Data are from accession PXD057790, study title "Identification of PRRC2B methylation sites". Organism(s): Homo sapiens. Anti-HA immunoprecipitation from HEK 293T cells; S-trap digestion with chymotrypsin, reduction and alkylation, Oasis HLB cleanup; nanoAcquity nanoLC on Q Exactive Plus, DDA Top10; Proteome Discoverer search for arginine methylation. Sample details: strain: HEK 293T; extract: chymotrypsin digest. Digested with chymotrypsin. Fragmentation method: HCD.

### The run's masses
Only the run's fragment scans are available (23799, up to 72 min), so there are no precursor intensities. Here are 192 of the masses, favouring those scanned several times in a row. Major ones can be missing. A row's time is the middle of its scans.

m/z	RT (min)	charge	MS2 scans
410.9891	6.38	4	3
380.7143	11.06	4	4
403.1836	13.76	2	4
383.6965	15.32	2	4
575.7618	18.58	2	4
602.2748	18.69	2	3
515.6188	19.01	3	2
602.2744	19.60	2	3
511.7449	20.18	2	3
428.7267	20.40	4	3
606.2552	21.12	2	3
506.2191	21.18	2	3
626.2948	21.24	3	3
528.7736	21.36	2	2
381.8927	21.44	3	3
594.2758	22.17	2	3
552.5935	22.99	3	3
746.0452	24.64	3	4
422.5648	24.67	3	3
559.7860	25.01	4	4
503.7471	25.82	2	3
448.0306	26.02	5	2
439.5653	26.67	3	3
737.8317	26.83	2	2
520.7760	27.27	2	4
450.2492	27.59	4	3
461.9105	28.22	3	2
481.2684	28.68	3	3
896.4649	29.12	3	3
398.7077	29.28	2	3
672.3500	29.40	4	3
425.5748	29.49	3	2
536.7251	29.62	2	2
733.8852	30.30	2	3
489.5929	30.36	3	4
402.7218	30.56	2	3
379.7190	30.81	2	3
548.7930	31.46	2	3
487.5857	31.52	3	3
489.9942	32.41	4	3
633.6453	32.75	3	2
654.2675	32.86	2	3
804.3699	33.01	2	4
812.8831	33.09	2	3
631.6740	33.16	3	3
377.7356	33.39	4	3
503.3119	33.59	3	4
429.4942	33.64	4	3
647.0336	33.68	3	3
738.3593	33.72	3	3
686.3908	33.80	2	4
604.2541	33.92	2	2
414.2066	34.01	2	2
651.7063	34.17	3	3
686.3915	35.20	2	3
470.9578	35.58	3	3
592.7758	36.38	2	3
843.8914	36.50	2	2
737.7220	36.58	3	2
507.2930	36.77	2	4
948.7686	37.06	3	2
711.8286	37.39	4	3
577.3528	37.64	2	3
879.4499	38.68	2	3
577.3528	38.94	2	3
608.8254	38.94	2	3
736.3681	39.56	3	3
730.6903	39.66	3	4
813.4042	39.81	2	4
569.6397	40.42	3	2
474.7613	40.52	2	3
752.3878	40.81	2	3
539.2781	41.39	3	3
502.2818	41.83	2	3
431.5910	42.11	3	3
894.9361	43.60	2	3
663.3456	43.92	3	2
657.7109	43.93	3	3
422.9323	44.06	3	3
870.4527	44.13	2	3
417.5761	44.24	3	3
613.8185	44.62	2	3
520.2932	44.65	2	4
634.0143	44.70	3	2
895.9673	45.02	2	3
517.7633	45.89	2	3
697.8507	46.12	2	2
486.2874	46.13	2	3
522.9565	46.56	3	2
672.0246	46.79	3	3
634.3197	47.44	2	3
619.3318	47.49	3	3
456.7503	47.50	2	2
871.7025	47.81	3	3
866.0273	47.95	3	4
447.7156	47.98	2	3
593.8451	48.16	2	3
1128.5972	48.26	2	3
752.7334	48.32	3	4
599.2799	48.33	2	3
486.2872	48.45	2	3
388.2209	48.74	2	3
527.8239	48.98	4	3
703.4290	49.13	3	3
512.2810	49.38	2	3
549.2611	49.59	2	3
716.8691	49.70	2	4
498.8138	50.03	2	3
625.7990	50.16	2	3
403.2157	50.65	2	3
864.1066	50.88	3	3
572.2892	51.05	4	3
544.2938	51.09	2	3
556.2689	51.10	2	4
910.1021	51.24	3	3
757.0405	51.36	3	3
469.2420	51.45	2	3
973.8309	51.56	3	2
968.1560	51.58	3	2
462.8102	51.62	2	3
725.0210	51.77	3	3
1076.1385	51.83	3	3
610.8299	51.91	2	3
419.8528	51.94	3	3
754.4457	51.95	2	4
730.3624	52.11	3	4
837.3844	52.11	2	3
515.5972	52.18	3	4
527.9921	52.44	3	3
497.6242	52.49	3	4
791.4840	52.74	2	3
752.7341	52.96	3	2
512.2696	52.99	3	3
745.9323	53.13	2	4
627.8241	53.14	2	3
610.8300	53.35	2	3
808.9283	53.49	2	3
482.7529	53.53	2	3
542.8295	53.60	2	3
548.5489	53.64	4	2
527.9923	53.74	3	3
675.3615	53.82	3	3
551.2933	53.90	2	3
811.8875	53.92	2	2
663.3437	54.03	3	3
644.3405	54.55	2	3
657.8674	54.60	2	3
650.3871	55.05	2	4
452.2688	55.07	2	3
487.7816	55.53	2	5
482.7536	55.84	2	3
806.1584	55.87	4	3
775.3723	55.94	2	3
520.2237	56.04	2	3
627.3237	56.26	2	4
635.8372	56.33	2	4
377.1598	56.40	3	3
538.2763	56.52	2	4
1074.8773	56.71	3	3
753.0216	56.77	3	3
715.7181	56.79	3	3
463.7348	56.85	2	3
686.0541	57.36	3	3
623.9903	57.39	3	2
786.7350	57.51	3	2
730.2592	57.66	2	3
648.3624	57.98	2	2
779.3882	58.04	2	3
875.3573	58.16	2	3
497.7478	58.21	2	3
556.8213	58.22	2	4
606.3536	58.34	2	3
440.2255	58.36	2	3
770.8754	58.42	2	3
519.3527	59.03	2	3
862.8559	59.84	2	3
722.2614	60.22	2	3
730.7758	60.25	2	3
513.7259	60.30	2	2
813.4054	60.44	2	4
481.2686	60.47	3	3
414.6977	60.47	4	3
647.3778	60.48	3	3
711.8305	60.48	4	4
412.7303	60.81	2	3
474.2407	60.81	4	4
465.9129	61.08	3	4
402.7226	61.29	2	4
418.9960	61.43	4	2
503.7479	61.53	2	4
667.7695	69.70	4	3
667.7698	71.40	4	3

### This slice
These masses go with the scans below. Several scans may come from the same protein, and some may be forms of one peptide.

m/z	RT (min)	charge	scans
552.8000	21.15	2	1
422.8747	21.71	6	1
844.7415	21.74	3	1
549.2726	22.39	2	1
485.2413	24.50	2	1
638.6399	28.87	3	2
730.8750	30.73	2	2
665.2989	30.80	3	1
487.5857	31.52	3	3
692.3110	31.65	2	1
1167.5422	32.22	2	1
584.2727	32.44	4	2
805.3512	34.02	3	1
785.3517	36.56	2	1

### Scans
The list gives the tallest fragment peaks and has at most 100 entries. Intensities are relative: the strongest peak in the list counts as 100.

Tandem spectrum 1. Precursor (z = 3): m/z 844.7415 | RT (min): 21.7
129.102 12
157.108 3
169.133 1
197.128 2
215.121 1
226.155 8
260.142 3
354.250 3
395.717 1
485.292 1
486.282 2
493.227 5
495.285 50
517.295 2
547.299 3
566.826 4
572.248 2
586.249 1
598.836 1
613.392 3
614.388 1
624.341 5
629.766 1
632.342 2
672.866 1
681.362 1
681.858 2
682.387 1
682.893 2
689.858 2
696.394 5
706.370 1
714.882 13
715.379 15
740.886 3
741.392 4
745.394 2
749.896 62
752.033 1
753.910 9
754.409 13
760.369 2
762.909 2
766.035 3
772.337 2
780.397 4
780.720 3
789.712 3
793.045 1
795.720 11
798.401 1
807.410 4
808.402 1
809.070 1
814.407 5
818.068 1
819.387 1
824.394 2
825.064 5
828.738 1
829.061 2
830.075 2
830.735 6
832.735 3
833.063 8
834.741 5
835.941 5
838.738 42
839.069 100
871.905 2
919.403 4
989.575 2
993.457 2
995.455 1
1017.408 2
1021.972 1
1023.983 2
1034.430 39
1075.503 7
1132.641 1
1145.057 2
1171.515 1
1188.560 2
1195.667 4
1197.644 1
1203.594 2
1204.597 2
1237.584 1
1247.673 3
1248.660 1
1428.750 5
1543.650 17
ID: RSNKGC(cam)SEDHSGLDAKSRGPRAF
Confidence: 99%
Lower-ranked matches: -
From: Protein PRRC2B (PRRC2B, Q5JSZ5)
Fragment assignments: 395.717: y7^2, 486.282: b4, 495.285: y9^2, 547.299: y5, 586.249: b10^2, 629.766: b11^2, 672.866: y13-17^2, 681.362: y13^2, 681.858: y13^2+i, 740.886: y14-18^2, 741.392: y14-17^2, 749.896: y14^2, 772.337: b14^2, 798.401: y15-18^2, 807.410: y15^2, 838.738: parent-18^3, 839.069: parent-17^3, 871.905: b16^2, 919.403: b8, 989.575: y9, 993.457: b18^2, 995.455: y18^2, 1017.408: b9-17, 1021.972: b19^2, 1023.983: y19^2, 1034.430: b9, 1145.057: y21^2, 1188.560: y22^2, 1543.650: b14

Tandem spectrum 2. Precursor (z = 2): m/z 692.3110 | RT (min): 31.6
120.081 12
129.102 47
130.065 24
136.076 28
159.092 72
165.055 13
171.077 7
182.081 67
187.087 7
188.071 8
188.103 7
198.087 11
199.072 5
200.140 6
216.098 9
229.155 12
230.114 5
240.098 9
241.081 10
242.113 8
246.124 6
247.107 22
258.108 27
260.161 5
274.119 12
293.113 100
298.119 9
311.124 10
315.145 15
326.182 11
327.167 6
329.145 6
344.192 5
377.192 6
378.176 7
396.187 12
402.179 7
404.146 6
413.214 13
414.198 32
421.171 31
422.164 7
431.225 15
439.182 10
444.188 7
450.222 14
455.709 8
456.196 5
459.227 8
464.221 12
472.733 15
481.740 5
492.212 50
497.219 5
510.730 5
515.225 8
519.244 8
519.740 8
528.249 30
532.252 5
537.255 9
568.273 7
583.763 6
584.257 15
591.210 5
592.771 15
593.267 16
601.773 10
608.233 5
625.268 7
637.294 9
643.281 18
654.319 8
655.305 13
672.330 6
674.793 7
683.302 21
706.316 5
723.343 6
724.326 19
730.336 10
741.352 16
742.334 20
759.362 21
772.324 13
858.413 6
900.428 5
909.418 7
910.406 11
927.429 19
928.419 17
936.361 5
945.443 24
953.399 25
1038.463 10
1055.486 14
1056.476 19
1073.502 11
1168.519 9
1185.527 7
ID: QSKSPGSSWQEY
Confidence: 99%
Lower-ranked matches: -
From: Protein PRRC2B (PRRC2B, Q5JSZ5)
Fragment assignments: 136.076: Y immonium, 159.092: W immonium, 182.081: y1, 188.103: a2, 198.087: b2-18, 199.072: b2-17, 216.098: b2, 230.114: QE-28 internal, 240.098: QE-18 internal, 242.113: SPG internal, 246.124: SW-28 internal, 258.108: QE internal, 274.119: SW internal, 293.113: y2-18, 311.124: y2, 315.145: WQ internal, 326.182: b3-18, 327.167: b3-17, 329.145: SPGS internal, 344.192: b3, 402.179: SWQ internal, 413.214: b4-18, 414.198: b4-17, 421.171: y3-18, 431.225: b4, 439.182: y3, 444.188: WQE internal, 464.221: b9-18^2, 515.225: PGSSW internal, 528.249: b10-18^2, 537.255: b10^2, 568.273: b6-17, 592.771: b11-18^2, 593.267: b11-17^2, 601.773: b11^2, 608.233: y4-17, 625.268: y4, 643.281: PGSSWQ internal, 654.319: b7-18, 655.305: b7-17, 672.330: b7, 683.302: parent-18^2, 741.352: b8-18, 742.334: b8-17, 759.362: b8, 927.429: b9-18, 928.419: b9-17, 945.443: b9, 953.399: y8, 1055.486: b10-18, 1056.476: b10-17, 1073.502: b10, 1168.519: y10, 1185.527: b11-17

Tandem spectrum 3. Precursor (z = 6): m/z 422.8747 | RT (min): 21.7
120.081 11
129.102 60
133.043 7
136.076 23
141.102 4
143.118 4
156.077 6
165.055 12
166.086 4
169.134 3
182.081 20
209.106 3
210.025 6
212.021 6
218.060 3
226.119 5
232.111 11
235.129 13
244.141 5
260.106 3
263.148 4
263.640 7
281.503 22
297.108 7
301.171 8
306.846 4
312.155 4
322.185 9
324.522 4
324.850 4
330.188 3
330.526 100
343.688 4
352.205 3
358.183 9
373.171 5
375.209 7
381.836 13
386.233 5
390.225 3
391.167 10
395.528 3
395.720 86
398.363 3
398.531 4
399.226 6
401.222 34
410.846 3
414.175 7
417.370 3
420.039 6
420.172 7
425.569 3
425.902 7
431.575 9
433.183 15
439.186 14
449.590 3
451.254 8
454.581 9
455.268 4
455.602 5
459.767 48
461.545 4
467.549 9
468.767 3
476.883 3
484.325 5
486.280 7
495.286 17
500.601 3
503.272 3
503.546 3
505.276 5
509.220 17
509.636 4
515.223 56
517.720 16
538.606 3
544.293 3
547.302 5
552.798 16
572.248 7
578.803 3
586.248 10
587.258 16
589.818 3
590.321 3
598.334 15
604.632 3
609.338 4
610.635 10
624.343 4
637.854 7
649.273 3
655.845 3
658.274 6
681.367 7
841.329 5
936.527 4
The same neutral mass as scan 1, in a different charge state and at about the same time. Recurring here: scan 1's b4, b10^2, y5, y7^2, y9^2 and y13^2.
ID: RSNKGC(cam)SEDHSGLDAKSRGPRAF
Confidence: 99%
Lower-ranked matches: -
From: Protein PRRC2B (PRRC2B, Q5JSZ5)
Fragment assignments: 120.081: F immonium, 133.043: C(cam) immonium, 166.086: y1, 218.060: GC(cam) internal, 235.129: b4-17^2, 244.141: b2, 263.148: b5-18^2, 263.640: b5-17^2, 306.846: y8^3, 330.188: a3, 330.526: y9^3, 343.688: y6-17^2, 352.205: y6^2, 358.183: b3, 373.171: SGLD internal, 391.167: b10^3, 395.720: y7^2, 420.039: parent-17^6, 425.569: y12^3, 439.186: b12^3, 451.254: y8-17^2, 454.581: y13^3, 459.767: y8^2, 476.883: b13^3, 486.280: b4, 495.286: y9^2, 515.223: b14^3, 517.720: b9^2, 538.606: y15^3, 547.302: y5, 552.798: y10^2, 586.248: b10^2, 609.338: y11^2, 610.635: y17^3, 637.854: y12^2, 649.273: b12-18^2, 658.274: b12^2, 681.367: y13^2

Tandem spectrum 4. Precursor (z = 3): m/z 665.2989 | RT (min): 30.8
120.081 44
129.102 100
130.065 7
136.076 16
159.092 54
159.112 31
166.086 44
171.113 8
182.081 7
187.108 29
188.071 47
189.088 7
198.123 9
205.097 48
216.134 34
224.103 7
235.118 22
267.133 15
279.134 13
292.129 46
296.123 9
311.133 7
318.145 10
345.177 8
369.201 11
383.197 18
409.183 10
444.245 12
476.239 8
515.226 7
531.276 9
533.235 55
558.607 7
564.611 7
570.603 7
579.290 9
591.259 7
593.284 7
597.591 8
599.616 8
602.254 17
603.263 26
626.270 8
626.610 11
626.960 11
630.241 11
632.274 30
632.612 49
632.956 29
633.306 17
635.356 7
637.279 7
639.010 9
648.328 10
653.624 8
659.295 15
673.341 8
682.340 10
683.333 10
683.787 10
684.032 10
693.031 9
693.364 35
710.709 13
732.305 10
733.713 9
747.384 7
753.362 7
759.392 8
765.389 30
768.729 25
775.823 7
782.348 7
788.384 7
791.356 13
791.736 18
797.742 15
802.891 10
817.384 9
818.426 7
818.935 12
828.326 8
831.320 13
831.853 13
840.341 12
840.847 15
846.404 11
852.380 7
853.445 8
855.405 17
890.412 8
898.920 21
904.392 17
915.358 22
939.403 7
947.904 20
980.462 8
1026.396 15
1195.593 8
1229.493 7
ID: VSKESPHWQSKS(ph)PGSSW
Confidence: 95%
Lower-ranked matches: VSKESPHWQS(ph)KSPGSSW (confidence 5%)
The doubt is over which residue is modified.
From: Protein PRRC2B (PRRC2B, Q5JSZ5)
Fragment assignments under the best match: 159.092: W immonium, 159.112: a2, 187.108: b2, 205.097: y1, 292.129: y2, 345.177: SKE internal, 383.197: b7^2, 444.245: b4, 476.239: b8^2, 515.226: y5-18, 531.276: b5, 533.235: y5, 602.254: y6-98, 603.263: y15^3, 632.274: y16^3, 632.612: y16^3+i, 659.295: parent-18^3, 682.340: b12-98^2, 683.787: y11^2, 732.305: y12^2, 747.384: b7-18, 765.389: b7, 775.823: y13^2, 791.356: y14-98^2, 802.891: b15-98^2, 817.384: y8-98, 828.326: y7, 840.341: y14^2, 840.847: y14^2+i, 846.404: b16-98^2, 855.405: y15-98^2, 898.920: y16-98^2, 904.392: y15^2, 915.358: y8, 939.403: y16-17^2, 947.904: y16^2, 1026.396: y9-17, 1229.493: y10

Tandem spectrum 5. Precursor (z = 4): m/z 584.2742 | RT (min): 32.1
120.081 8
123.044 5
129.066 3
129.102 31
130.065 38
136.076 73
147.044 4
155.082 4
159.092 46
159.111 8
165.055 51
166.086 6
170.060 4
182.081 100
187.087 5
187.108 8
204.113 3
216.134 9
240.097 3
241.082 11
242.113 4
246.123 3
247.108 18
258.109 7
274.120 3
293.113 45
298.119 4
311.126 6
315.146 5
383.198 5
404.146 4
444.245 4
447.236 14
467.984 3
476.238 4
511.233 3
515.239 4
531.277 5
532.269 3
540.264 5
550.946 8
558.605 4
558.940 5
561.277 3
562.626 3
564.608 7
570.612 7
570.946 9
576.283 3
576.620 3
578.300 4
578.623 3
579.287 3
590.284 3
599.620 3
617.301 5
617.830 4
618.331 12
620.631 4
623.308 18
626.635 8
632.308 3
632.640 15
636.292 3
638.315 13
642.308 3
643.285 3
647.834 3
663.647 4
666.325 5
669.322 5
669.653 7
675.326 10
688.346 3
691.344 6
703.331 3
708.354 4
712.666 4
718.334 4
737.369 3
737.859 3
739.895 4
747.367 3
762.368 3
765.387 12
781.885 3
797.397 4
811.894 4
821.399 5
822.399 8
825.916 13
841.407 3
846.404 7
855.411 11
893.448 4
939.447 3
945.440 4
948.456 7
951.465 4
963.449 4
Against scan 4, this peptide measures about 340.19 Da heavier. Recurring here: that scan's b2, b4, b5, b7, b7^2 and b8^2.
ID: VSKESPHWQSKSPGSSWQEY
Confidence: 99%
Lower-ranked matches: -
From: Protein PRRC2B (PRRC2B, Q5JSZ5)
Fragment assignments: 136.076: Y immonium, 155.082: PG internal, 159.092: W immonium, 159.111: a2, 182.081: y1, 187.108: b2, 216.134: SK internal, 240.097: QE-18 internal, 242.113: SPG internal, 246.123: SW-28 internal, 258.109: QE internal, 274.120: SW internal, 293.113: y2-18, 311.126: y2, 315.146: WQ internal, 383.198: b7^2, 444.245: b4, 476.238: b8^2, 531.277: b5, 540.264: b9^2, 570.612: b16^3, 570.946: b16^3+i, 632.640: b17^3, 636.292: PHWQS internal, 643.285: PGSSWQ internal, 647.834: b11^2, 675.326: b18^3, 691.344: b12^2, 718.334: b19^3, 747.367: b7-18, 765.387: b7, 811.894: b15^2, 846.404: b16-18^2, 855.411: b16^2, 939.447: b17-18^2, 948.456: b17^2, 951.465: b8

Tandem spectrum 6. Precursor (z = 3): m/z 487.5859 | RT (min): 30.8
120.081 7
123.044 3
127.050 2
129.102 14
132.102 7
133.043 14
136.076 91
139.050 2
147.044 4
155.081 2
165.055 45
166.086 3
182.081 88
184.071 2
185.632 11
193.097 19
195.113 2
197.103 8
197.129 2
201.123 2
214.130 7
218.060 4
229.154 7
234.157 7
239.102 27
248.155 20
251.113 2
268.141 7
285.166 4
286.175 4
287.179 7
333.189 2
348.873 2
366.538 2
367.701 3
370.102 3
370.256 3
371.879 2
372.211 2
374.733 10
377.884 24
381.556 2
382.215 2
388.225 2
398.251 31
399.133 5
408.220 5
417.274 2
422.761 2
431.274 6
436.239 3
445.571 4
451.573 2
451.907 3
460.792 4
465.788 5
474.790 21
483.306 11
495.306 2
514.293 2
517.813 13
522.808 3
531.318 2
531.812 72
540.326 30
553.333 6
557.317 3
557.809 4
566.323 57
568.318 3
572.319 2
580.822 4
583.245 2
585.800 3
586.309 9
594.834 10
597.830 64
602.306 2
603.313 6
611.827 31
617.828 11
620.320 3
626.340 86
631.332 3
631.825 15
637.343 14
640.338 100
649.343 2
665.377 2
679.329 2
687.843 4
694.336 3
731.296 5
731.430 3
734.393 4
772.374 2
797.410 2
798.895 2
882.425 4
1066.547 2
ID: GRALPPRLSNC(cam)GY
Confidence: 99%
Lower-ranked matches: -
From: Protein PRRC2B (PRRC2B, Q5JSZ5)
Fragment assignments: 133.043: C(cam) immonium, 136.076: Y immonium, 182.081: y1, 195.113: PP internal, 197.103: b2-17, 201.123: LS internal, 214.130: b2, 218.060: C(cam)G internal, 239.102: y2, 248.155: b5^2, 268.141: b3-17, 285.166: b3, 370.256: a4, 374.733: b7^2, 398.251: b4, 399.133: y3, 422.761: b8-17^2, 431.274: b8^2, 465.788: b9-18^2, 474.790: b9^2, 495.306: b5, 522.808: b10-18^2, 531.812: b10^2, 568.318: PRLSN internal, 603.313: b11-17^2, 611.827: b11^2, 631.332: b12-18^2, 631.825: b12-17^2, 640.338: b12^2, 665.377: PPRLSN internal, 731.430: b7-17

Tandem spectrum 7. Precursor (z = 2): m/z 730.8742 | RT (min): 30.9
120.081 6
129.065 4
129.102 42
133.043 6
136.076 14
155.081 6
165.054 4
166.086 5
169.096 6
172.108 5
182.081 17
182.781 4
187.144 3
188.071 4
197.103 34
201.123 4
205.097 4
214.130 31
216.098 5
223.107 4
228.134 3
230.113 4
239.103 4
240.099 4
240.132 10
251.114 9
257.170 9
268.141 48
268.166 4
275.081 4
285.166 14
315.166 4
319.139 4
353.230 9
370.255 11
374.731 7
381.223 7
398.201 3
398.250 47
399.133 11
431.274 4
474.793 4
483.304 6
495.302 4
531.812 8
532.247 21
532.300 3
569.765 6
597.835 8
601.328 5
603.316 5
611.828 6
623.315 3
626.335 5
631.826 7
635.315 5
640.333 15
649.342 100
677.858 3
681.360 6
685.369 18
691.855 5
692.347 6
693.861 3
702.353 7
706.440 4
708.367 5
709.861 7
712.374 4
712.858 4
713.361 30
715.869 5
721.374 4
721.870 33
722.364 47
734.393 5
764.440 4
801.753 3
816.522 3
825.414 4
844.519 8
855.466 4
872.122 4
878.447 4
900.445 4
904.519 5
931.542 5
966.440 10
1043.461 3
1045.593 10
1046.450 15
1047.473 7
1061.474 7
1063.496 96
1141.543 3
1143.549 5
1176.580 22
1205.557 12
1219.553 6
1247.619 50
The same neutral mass as scan 6, at another charge and at about the same time. Shared peaks include that scan's b8^2, b9^2, b10^2, b11^2, b12^2, y1, y2 and y3.
ID: GRALPPRLSNC(cam)GY
Confidence: 99%
Lower-ranked matches: -
From: Protein PRRC2B (PRRC2B, Q5JSZ5)
Fragment assignments: 133.043: C(cam) immonium, 136.076: Y immonium, 182.081: y1, 197.103: b2-17, 201.123: LS internal, 214.130: b2, 239.103: y2, 257.170: a3, 268.141: b3-17, 275.081: NC(cam) internal, 285.166: b3, 315.166: LSN internal, 370.255: a4, 374.731: b7^2, 381.223: b4-17, 398.250: b4, 399.133: y3, 431.274: b8^2, 474.793: b9^2, 495.302: b5, 531.812: b10^2, 532.247: y9^2, 603.316: b11-17^2, 611.828: b11^2, 631.826: b12-17^2, 640.333: b12^2, 702.353: y12^2, 721.870: parent-18^2, 722.364: parent-17^2, 844.519: b8-17, 931.542: b9-17, 966.440: y8, 1045.593: b10-17, 1063.496: y9, 1176.580: y10, 1247.619: y11

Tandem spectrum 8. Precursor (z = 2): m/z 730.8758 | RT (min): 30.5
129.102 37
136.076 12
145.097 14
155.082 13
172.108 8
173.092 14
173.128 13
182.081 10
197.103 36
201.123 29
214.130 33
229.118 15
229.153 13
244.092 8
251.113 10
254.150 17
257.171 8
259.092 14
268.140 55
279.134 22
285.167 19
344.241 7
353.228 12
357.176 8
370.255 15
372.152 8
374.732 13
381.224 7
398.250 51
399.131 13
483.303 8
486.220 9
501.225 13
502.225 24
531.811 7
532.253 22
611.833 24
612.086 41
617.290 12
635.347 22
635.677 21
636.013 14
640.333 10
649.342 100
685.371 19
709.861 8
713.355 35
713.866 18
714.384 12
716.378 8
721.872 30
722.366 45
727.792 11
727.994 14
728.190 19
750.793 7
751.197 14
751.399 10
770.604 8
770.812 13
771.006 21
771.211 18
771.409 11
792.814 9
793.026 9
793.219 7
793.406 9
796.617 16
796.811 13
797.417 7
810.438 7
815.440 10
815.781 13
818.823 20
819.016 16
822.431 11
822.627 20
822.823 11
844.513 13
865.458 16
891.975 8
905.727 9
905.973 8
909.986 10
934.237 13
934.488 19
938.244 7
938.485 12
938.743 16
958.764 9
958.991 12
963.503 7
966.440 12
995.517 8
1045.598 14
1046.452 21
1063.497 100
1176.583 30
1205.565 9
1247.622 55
Same neutral mass as scan 6, at another charge and at about the same time. Shared peaks include that scan's b3, b4, b7^2, b10^2, b11^2, b12^2, y1 and y3.
ID: GRALPPRLSNC(cam)GY
Confidence: 99%
Lower-ranked matches: -
From: Protein PRRC2B (PRRC2B, Q5JSZ5)
Fragment assignments: 136.076: Y immonium, 182.081: y1, 197.103: b2-17, 214.130: b2, 257.171: a3, 268.140: b3-17, 285.167: b3, 370.255: a4, 374.732: b7^2, 381.224: b4-17, 398.250: b4, 399.131: y3, 531.811: b10^2, 532.253: y9^2, 611.833: b11^2, 640.333: b12^2, 721.872: parent-18^2, 722.366: parent-17^2, 844.513: b8-17, 966.440: y8, 1045.598: b10-17, 1063.497: y9, 1176.583: y10, 1247.622: y11

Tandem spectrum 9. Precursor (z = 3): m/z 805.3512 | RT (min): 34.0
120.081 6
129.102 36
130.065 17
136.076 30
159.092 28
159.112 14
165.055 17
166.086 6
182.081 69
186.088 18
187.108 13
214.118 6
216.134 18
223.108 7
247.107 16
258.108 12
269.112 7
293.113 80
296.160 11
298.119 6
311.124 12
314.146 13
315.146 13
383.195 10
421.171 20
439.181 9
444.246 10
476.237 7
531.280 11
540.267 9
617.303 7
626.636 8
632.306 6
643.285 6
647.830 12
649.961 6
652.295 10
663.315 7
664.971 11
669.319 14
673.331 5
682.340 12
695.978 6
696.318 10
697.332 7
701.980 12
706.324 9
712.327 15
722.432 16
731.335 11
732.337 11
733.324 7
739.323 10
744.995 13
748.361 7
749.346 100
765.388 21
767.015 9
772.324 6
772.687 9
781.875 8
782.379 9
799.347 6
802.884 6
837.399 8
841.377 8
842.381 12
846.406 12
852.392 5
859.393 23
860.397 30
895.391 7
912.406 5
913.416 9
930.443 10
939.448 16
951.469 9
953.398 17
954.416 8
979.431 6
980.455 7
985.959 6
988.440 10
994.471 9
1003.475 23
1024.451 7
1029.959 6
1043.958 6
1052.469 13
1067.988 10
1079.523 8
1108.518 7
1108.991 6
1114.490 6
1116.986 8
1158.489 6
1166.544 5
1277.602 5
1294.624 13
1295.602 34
Against scan 5, this peptide measures about 79.96 Da heavier. The peaks in common include that scan's b7, b7^2, b8, b8^2, b9^2, b11^2, y1 and y2. Shifted by that mass, divided by the ion's charge: that scan's b12^2 to 731.335, b16^2 to 895.391, b17^2 to 988.440.
ID: VSKESPHWQSKS(ph)PGSSWQEY
Confidence: 95%
Lower-ranked matches: -
From: Protein PRRC2B (PRRC2B, Q5JSZ5)
Fragment assignments: 136.076: Y immonium, 159.092: W immonium, 159.112: a2, 182.081: y1, 187.108: b2, 216.134: SK internal, 258.108: QE internal, 293.113: y2-18, 311.124: y2, 315.146: WQ internal, 383.195: b7^2, 421.171: y3-18, 439.181: y3, 444.246: b4, 476.237: b8^2, 531.280: b5, 540.267: b9^2, 643.285: PGSSWQ internal, 647.830: b11^2, 682.340: b12-98^2, 731.335: b12^2, 748.361: b7-17, 765.388: b7, 772.687: parent-98^3, 799.347: parent-18^3, 846.406: b16-98^2, 895.391: b16^2, 939.448: b17-98^2, 951.469: b8, 953.398: y8, 979.431: b17-18^2, 988.440: b17^2, 1003.475: b18-98^2, 1043.958: b18-17^2, 1052.469: b18^2, 1079.523: b9, 1116.986: b19^2

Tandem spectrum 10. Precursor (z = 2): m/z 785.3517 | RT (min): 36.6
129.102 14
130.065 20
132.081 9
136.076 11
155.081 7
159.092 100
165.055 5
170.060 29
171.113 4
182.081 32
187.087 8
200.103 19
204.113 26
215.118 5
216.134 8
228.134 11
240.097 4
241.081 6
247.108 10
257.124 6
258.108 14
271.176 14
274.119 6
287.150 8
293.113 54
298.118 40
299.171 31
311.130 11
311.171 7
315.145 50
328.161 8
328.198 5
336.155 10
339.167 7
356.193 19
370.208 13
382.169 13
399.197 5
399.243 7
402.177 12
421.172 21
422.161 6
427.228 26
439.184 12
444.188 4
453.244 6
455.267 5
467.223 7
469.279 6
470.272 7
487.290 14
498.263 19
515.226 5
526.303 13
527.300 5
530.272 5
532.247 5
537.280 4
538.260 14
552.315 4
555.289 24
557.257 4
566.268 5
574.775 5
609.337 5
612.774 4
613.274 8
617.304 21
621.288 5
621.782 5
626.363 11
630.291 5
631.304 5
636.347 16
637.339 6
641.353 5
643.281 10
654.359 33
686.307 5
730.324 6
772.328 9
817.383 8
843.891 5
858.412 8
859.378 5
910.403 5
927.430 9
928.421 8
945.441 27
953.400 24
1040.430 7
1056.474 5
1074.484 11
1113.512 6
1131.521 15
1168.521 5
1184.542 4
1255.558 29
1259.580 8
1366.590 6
Relative to scan 2, this peptide measures about 186.08 Da heavier. Shared peaks include scan 2's y1, y3, y8 and y10. Shifted by that mass: that scan's b2 to 402.177 (b3 here), b3 to 530.272 (b4 here), b4 to 617.304 (b5 here), b7 to 858.412 (b8 here), b8 to 945.441 (b9 here).
ID: WQSKSPGSSWQEY
Confidence: 99%
Lower-ranked matches: -
From: Protein PRRC2B (PRRC2B, Q5JSZ5)
Fragment assignments: 136.076: Y immonium, 155.081: PG internal, 159.092: W immonium, 182.081: y1, 216.134: SK internal, 240.097: QE-18 internal, 258.108: QE internal, 274.119: SW internal, 287.150: a2, 293.113: y2-18, 298.118: b2-17, 315.145: b2, 370.208: KSPG internal, 402.177: b3, 421.172: y3-18, 439.184: y3, 444.188: WQE internal, 515.226: PGSSW internal, 530.272: b4, 557.257: b10-18^2, 566.268: b10^2, 617.304: b5, 621.288: b11-18^2, 621.782: b11-17^2, 630.291: b11^2, 643.281: PGSSWQ internal, 686.307: b12-17^2, 858.412: b8, 927.430: b9-18, 928.421: b9-17, 945.441: b9, 953.400: y8, 1040.430: y9, 1113.512: b10-18, 1131.521: b10, 1168.521: y10, 1255.558: y11, 1259.580: b11, 1366.590: y12-17

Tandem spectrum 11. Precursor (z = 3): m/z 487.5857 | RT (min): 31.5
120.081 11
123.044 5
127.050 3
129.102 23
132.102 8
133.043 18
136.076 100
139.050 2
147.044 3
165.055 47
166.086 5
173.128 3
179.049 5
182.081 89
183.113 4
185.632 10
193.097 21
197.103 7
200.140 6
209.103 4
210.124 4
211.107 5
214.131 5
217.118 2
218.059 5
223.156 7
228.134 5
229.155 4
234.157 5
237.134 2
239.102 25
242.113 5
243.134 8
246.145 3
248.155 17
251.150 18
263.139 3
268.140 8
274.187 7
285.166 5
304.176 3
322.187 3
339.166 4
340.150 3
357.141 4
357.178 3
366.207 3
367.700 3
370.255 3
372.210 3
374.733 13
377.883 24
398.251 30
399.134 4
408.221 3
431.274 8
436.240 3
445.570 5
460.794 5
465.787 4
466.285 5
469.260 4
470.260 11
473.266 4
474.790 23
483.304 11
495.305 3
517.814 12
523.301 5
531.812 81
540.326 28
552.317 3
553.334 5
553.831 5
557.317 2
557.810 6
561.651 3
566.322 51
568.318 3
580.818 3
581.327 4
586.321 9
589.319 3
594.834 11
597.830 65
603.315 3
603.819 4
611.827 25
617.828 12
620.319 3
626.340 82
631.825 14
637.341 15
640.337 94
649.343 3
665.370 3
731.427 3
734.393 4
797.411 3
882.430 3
The same precursor as scan 6. The peaks in common include scan 6's b8^2, b9^2, b10^2, b11^2, b12^2, y1, y2 and y3.
ID: GRALPPRLSNC(cam)GY
Confidence: 99%
Lower-ranked matches: -
From: Protein PRRC2B (PRRC2B, Q5JSZ5)
Fragment assignments: 133.043: C(cam) immonium, 136.076: Y immonium, 182.081: y1, 197.103: b2-17, 214.131: b2, 218.059: C(cam)G internal, 239.102: y2, 248.155: b5^2, 268.140: b3-17, 285.166: b3, 370.255: a4, 374.733: b7^2, 398.251: b4, 399.134: y3, 431.274: b8^2, 465.787: b9-18^2, 466.285: b9-18^2+i, 474.790: b9^2, 495.305: b5, 523.301: b10-17^2, 531.812: b10^2, 568.318: PRLSN internal, 603.315: b11-17^2, 611.827: b11^2, 631.825: b12-17^2, 640.337: b12^2, 665.370: PPRLSN internal, 731.427: b7-17

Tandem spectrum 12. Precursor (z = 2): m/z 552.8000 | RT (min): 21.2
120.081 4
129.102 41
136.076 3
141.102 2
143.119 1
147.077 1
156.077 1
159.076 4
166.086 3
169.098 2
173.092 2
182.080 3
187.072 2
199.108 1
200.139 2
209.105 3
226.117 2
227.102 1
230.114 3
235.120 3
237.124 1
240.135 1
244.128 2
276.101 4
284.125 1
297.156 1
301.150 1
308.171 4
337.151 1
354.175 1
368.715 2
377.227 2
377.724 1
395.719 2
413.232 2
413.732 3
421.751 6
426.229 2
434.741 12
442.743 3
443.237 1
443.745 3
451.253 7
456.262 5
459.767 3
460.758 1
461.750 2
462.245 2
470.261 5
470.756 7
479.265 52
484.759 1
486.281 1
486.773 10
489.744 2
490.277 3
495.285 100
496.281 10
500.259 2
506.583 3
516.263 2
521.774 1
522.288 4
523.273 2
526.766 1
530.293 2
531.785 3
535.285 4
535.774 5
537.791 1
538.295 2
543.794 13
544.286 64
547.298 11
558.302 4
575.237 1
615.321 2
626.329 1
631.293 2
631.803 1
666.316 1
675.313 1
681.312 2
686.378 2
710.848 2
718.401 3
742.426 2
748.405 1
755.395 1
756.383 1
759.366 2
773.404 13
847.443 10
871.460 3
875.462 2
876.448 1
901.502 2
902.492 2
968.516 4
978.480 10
Compared with scan 1, this peptide measures about 1427.62 Da lighter. Shared peaks include that scan's y5, y7^2 and y9^2.
ID: DAKSRGPRAF
Confidence: 95%
Lower-ranked matches: -
From: Protein PRRC2B (PRRC2B, Q5JSZ5)
Fragment assignments: 120.081: F immonium, 159.076: a2, 166.086: y1, 187.072: b2, 200.139: AK internal, 237.124: y2, 297.156: b3-18, 395.719: y7^2, 426.229: b8-17^2, 434.741: b8^2, 451.253: y8-17^2, 459.767: y8^2, 461.750: b9-17^2, 470.261: b9^2, 486.281: y9-18^2, 486.773: y9-17^2, 490.277: y4, 495.285: y9^2, 543.794: parent-18^2, 544.286: parent-17^2, 547.298: y5, 558.302: b5, 615.321: b6, 686.378: y6-17, 773.404: y7-17, 901.502: y8-17

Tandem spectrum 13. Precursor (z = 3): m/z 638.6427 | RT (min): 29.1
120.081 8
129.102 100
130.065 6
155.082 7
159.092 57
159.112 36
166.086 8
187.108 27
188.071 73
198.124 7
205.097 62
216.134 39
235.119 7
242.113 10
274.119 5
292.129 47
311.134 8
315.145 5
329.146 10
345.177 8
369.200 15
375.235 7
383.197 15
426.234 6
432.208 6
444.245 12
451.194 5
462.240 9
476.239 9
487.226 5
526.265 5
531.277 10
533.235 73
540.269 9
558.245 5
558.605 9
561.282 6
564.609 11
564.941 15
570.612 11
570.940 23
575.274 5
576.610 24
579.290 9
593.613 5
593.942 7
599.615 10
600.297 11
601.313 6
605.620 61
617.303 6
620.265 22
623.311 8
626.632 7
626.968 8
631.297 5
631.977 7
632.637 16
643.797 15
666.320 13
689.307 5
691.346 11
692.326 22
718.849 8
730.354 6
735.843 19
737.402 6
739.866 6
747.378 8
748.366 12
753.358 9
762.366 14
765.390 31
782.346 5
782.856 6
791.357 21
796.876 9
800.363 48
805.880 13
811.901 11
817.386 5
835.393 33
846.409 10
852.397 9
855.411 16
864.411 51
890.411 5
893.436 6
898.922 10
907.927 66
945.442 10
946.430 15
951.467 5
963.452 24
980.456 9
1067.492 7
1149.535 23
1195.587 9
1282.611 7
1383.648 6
Compared with scan 4, the neutral mass is about 79.97 Da lighter. Recurring here: scan 4's b4, b5, b7, b7^2, b8^2, y1, y2 and y5. Shifted by that mass, divided by the ion's charge: scan 4's y7 to 748.366, y8 to 835.393, y10 to 1149.535, y11^2 to 643.797, y12^2 to 692.326.
ID: VSKESPHWQSKSPGSSW
Confidence: 99%
Lower-ranked matches: -
From: Protein PRRC2B (PRRC2B, Q5JSZ5)
Fragment assignments: 155.082: PG internal, 159.092: W immonium, 159.112: a2, 187.108: b2, 198.124: SK-18 internal, 205.097: y1, 216.134: SK internal, 235.119: PH internal, 242.113: SPG internal, 274.119: y2-18, 292.129: y2, 315.145: WQ internal, 329.146: SPGS internal, 345.177: SKE internal, 383.197: b7^2, 426.234: b4-18, 432.208: SKES internal, 444.245: b4, 451.194: ESPH internal, 476.239: b8^2, 531.277: b5, 533.235: y5, 540.269: b9^2, 575.274: y10^2, 576.610: y15^3, 605.620: y16^3, 620.265: y6, 632.637: parent-18^3, 643.797: y11^2, 691.346: b12^2, 692.326: y12^2, 730.354: y7-18, 735.843: y13^2, 739.866: b13^2, 747.378: b7-18, 748.366: y7, 765.390: b7, 791.357: y14-18^2, 800.363: y14^2, 811.901: b15^2, 817.386: y8-18, 835.393: y8, 846.409: b16-18^2, 855.411: b16^2, 864.411: y15^2, 898.922: y16-18^2, 907.927: y16^2, 945.442: y9-18, 946.430: y9-17, 951.467: b8, 963.452: y9, 1149.535: y10, 1383.648: y12

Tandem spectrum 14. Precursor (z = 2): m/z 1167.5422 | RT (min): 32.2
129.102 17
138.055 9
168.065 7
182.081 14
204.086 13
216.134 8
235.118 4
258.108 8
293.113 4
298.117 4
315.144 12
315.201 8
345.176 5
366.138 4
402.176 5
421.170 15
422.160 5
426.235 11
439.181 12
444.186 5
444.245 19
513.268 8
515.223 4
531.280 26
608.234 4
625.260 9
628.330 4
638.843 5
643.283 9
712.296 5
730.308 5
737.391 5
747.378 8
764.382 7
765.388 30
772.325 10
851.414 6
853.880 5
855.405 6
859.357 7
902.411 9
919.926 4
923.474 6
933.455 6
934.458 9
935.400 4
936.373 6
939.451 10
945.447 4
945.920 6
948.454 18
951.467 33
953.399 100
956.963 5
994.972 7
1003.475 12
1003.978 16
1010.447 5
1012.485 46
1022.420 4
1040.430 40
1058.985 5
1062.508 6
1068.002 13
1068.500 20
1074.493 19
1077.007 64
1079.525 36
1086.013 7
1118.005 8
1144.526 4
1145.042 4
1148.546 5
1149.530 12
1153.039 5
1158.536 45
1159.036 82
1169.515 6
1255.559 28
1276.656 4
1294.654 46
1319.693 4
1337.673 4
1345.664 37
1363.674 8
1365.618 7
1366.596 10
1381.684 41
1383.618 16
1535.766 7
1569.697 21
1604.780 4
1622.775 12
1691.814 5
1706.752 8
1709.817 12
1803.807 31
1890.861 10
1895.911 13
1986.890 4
The same neutral mass as scan 5, in a different charge state and at about the same time. Recurring here: that scan's b4, b5, b7, b8, b17^2 and y1.
ID: VSKESPHWQSKSPGSSWQEY
Confidence: 99%
Lower-ranked matches: -
From: Protein PRRC2B (PRRC2B, Q5JSZ5)
Fragment assignments: 182.081: y1, 216.134: SK internal, 235.118: PH internal, 258.108: QE internal, 293.113: y2-18, 315.144: WQ internal, 315.201: b3, 345.176: SKE internal, 402.176: WQS internal, 421.170: y3-18, 422.160: y3-17, 426.235: b4-18, 439.181: y3, 444.186: WQE internal, 444.245: b4, 513.268: b5-18, 515.223: PGSSW internal, 531.280: b5, 608.234: y4-17, 625.260: y4, 628.330: b6, 643.283: PGSSWQ internal, 712.296: y5, 737.391: a7, 747.378: b7-18, 764.382: PHWQSK internal, 765.388: b7, 853.880: y14^2, 902.411: y15^2, 923.474: a8, 933.455: b8-18, 936.373: y8-17, 939.451: b17-18^2, 945.920: y16^2, 948.454: b17^2, 951.467: b8, 953.399: y8, 1003.475: b18-18^2, 1003.978: b18-17^2, 1010.447: y17^2, 1012.485: b18^2, 1022.420: y9-18, 1040.430: y9, 1062.508: b9-17, 1068.002: b19-18^2, 1068.500: b19-17^2, 1074.493: y18^2, 1077.007: b19^2, 1079.525: b9, 1118.005: y19^2, 1148.546: b10-18, 1149.530: b10-17, 1158.536: parent-18^2, 1159.036: parent-17^2, 1255.559: y11, 1294.654: b11, 1363.674: b12-18, 1365.618: y12-18, 1366.596: y12-17, 1381.684: b12, 1383.618: y12, 1535.766: b14, 1569.697: y13, 1604.780: b15-18, 1691.814: b16-18, 1706.752: y14, 1709.817: b16, 1803.807: y15, 1895.911: b17

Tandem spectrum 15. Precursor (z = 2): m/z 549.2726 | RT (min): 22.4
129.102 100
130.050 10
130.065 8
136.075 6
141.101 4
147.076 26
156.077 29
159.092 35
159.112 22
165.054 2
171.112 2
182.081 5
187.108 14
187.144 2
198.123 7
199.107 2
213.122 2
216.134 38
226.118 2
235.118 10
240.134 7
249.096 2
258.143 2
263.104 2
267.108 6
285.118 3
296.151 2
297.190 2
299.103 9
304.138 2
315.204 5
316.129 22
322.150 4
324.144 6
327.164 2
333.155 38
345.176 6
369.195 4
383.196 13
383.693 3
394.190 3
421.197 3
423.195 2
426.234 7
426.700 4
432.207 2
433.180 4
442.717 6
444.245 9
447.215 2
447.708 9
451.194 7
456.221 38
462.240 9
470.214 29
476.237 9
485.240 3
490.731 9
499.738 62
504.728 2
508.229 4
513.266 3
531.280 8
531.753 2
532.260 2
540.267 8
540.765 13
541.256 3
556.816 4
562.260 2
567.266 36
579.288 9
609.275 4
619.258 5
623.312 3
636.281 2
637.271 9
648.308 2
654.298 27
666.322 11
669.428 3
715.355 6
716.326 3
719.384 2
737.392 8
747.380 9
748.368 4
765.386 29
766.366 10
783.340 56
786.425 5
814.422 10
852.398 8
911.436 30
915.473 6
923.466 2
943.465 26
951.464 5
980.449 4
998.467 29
Relative to scan 13, this peptide measures about 816.38 Da lighter. Recurring here: that scan's b2, b4, b5, b7, b7^2, b8 and b8^2. Shifted by that mass, divided by the ion's charge: scan 13's y9 to 147.076 (y1 here), y10 to 333.155 (y2 here), y12 to 567.266 (y4 here), y15^2 to 456.221 (y7^2 here), y16^2 to 499.738 (y8^2 here).
ID: VSKESPHWQ
Confidence: 99%
Lower-ranked matches: -
From: Protein PRRC2B (PRRC2B, Q5JSZ5)
Fragment assignments: 130.050: y1-17, 147.076: y1, 159.092: W immonium, 159.112: a2, 187.108: b2, 198.123: SK-18 internal, 216.134: SK internal, 235.118: PH internal, 240.134: KE-18 internal, 258.143: KE internal, 296.151: HW-28 internal, 297.190: b3-18, 304.138: SPH-18 internal, 315.204: b3, 316.129: y2-17, 322.150: SPH internal, 324.144: HW internal, 327.164: SKE-18 internal, 333.155: y2, 345.176: SKE internal, 383.196: b7^2, 421.197: PHW internal, 426.234: b4-18, 432.207: SKES internal, 444.245: b4, 447.215: y7-18^2, 447.708: y7-17^2, 451.194: ESPH internal, 456.221: y7^2, 470.214: y3, 476.237: b8^2, 490.731: y8-18^2, 499.738: y8^2, 508.229: SPHW internal, 513.266: b5-18, 531.280: b5, 540.267: parent-18^2, 567.266: y4, 637.271: y5-17, 654.298: y5, 737.392: a7, 747.380: b7-18, 748.368: b7-17, 765.386: b7, 783.340: y6, 911.436: y7, 923.466: a8, 951.464: b8, 980.449: y8-18, 998.467: y8

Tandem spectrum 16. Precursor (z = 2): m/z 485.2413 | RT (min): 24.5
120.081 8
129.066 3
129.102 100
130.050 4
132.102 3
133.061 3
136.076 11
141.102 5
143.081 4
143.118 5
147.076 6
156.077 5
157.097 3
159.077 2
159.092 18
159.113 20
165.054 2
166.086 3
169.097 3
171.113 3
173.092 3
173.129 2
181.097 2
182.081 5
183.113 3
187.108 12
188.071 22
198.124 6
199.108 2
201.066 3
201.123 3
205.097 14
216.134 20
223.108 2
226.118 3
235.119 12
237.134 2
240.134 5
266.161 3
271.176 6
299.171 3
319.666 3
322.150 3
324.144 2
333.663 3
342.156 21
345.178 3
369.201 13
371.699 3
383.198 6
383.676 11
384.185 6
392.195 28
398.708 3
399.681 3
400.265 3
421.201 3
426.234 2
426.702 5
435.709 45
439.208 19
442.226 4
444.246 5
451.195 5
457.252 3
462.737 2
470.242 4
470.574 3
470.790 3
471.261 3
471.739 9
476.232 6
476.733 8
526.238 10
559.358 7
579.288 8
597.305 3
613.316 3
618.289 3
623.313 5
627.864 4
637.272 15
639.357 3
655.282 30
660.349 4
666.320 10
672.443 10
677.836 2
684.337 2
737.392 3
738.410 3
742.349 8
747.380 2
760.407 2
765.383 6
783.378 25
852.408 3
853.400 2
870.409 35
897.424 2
Compared with scan 15, the neutral mass is about 128.06 Da lighter. Recurring here: scan 15's b2, b4, b7 and b7^2. Moved by the same mass: scan 15's y2 to 205.097 (y1 here), y3 to 342.156 (y2 here), y4 to 439.208 (y3 here), y5 to 526.238 (y4 here), y6 to 655.282 (y5 here).
ID: VSKESPHW
Confidence: 99%
Lower-ranked matches: -
From: Protein PRRC2B (PRRC2B, Q5JSZ5)
Fragment assignments: 159.092: W immonium, 159.113: a2, 169.097: b2-18, 187.108: b2, 198.124: SK-18 internal, 205.097: y1, 216.134: SK internal, 235.119: PH internal, 322.150: SPH internal, 324.144: y2-18, 342.156: y2, 345.178: SKE internal, 383.198: b7^2, 383.676: y6-17^2, 392.195: y6^2, 421.201: y3-18, 426.234: b4-18, 426.702: y7-18^2, 435.709: y7^2, 439.208: y3, 442.226: KESP internal, 444.246: b4, 451.195: ESPH internal, 476.232: parent-18^2, 476.733: parent-17^2, 526.238: y4, 637.272: y5-18, 655.282: y5, 737.392: a7, 747.380: b7-18, 765.383: b7, 783.378: y6, 852.408: y7-18, 870.409: y7

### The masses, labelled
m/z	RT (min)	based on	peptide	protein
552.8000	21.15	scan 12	DAKSRGPRAF	PRRC2B
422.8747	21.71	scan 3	RSNKGC(cam)SEDHSGLDAKSRGPRAF	PRRC2B
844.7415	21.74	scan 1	RSNKGC(cam)SEDHSGLDAKSRGPRAF	PRRC2B
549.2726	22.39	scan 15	VSKESPHWQ	PRRC2B
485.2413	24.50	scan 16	VSKESPHW	PRRC2B
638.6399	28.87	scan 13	VSKESPHWQSKSPGSSW	PRRC2B
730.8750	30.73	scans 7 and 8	GRALPPRLSNC(cam)GY	PRRC2B
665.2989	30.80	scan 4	VSKESPHWQSKS(ph)PGSSW (site uncertain)	PRRC2B
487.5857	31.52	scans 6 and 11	GRALPPRLSNC(cam)GY	PRRC2B
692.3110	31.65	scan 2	QSKSPGSSWQEY	PRRC2B
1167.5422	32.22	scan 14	VSKESPHWQSKSPGSSWQEY	PRRC2B
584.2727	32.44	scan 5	VSKESPHWQSKSPGSSWQEY	PRRC2B
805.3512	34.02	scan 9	VSKESPHWQSKS(ph)PGSSWQEY	PRRC2B
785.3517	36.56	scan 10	WQSKSPGSSWQEY	PRRC2B

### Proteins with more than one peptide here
- Scans 1, 2, 3, 4, 5, 6, 7, 8, 9, 10, 11, 12, 13, 14, 15 and 16: 9 peptides of Protein PRRC2B (PRRC2B, Q5JSZ5). These scans cover residues 1179-1214 and 1220-1239 of its 2229 residues.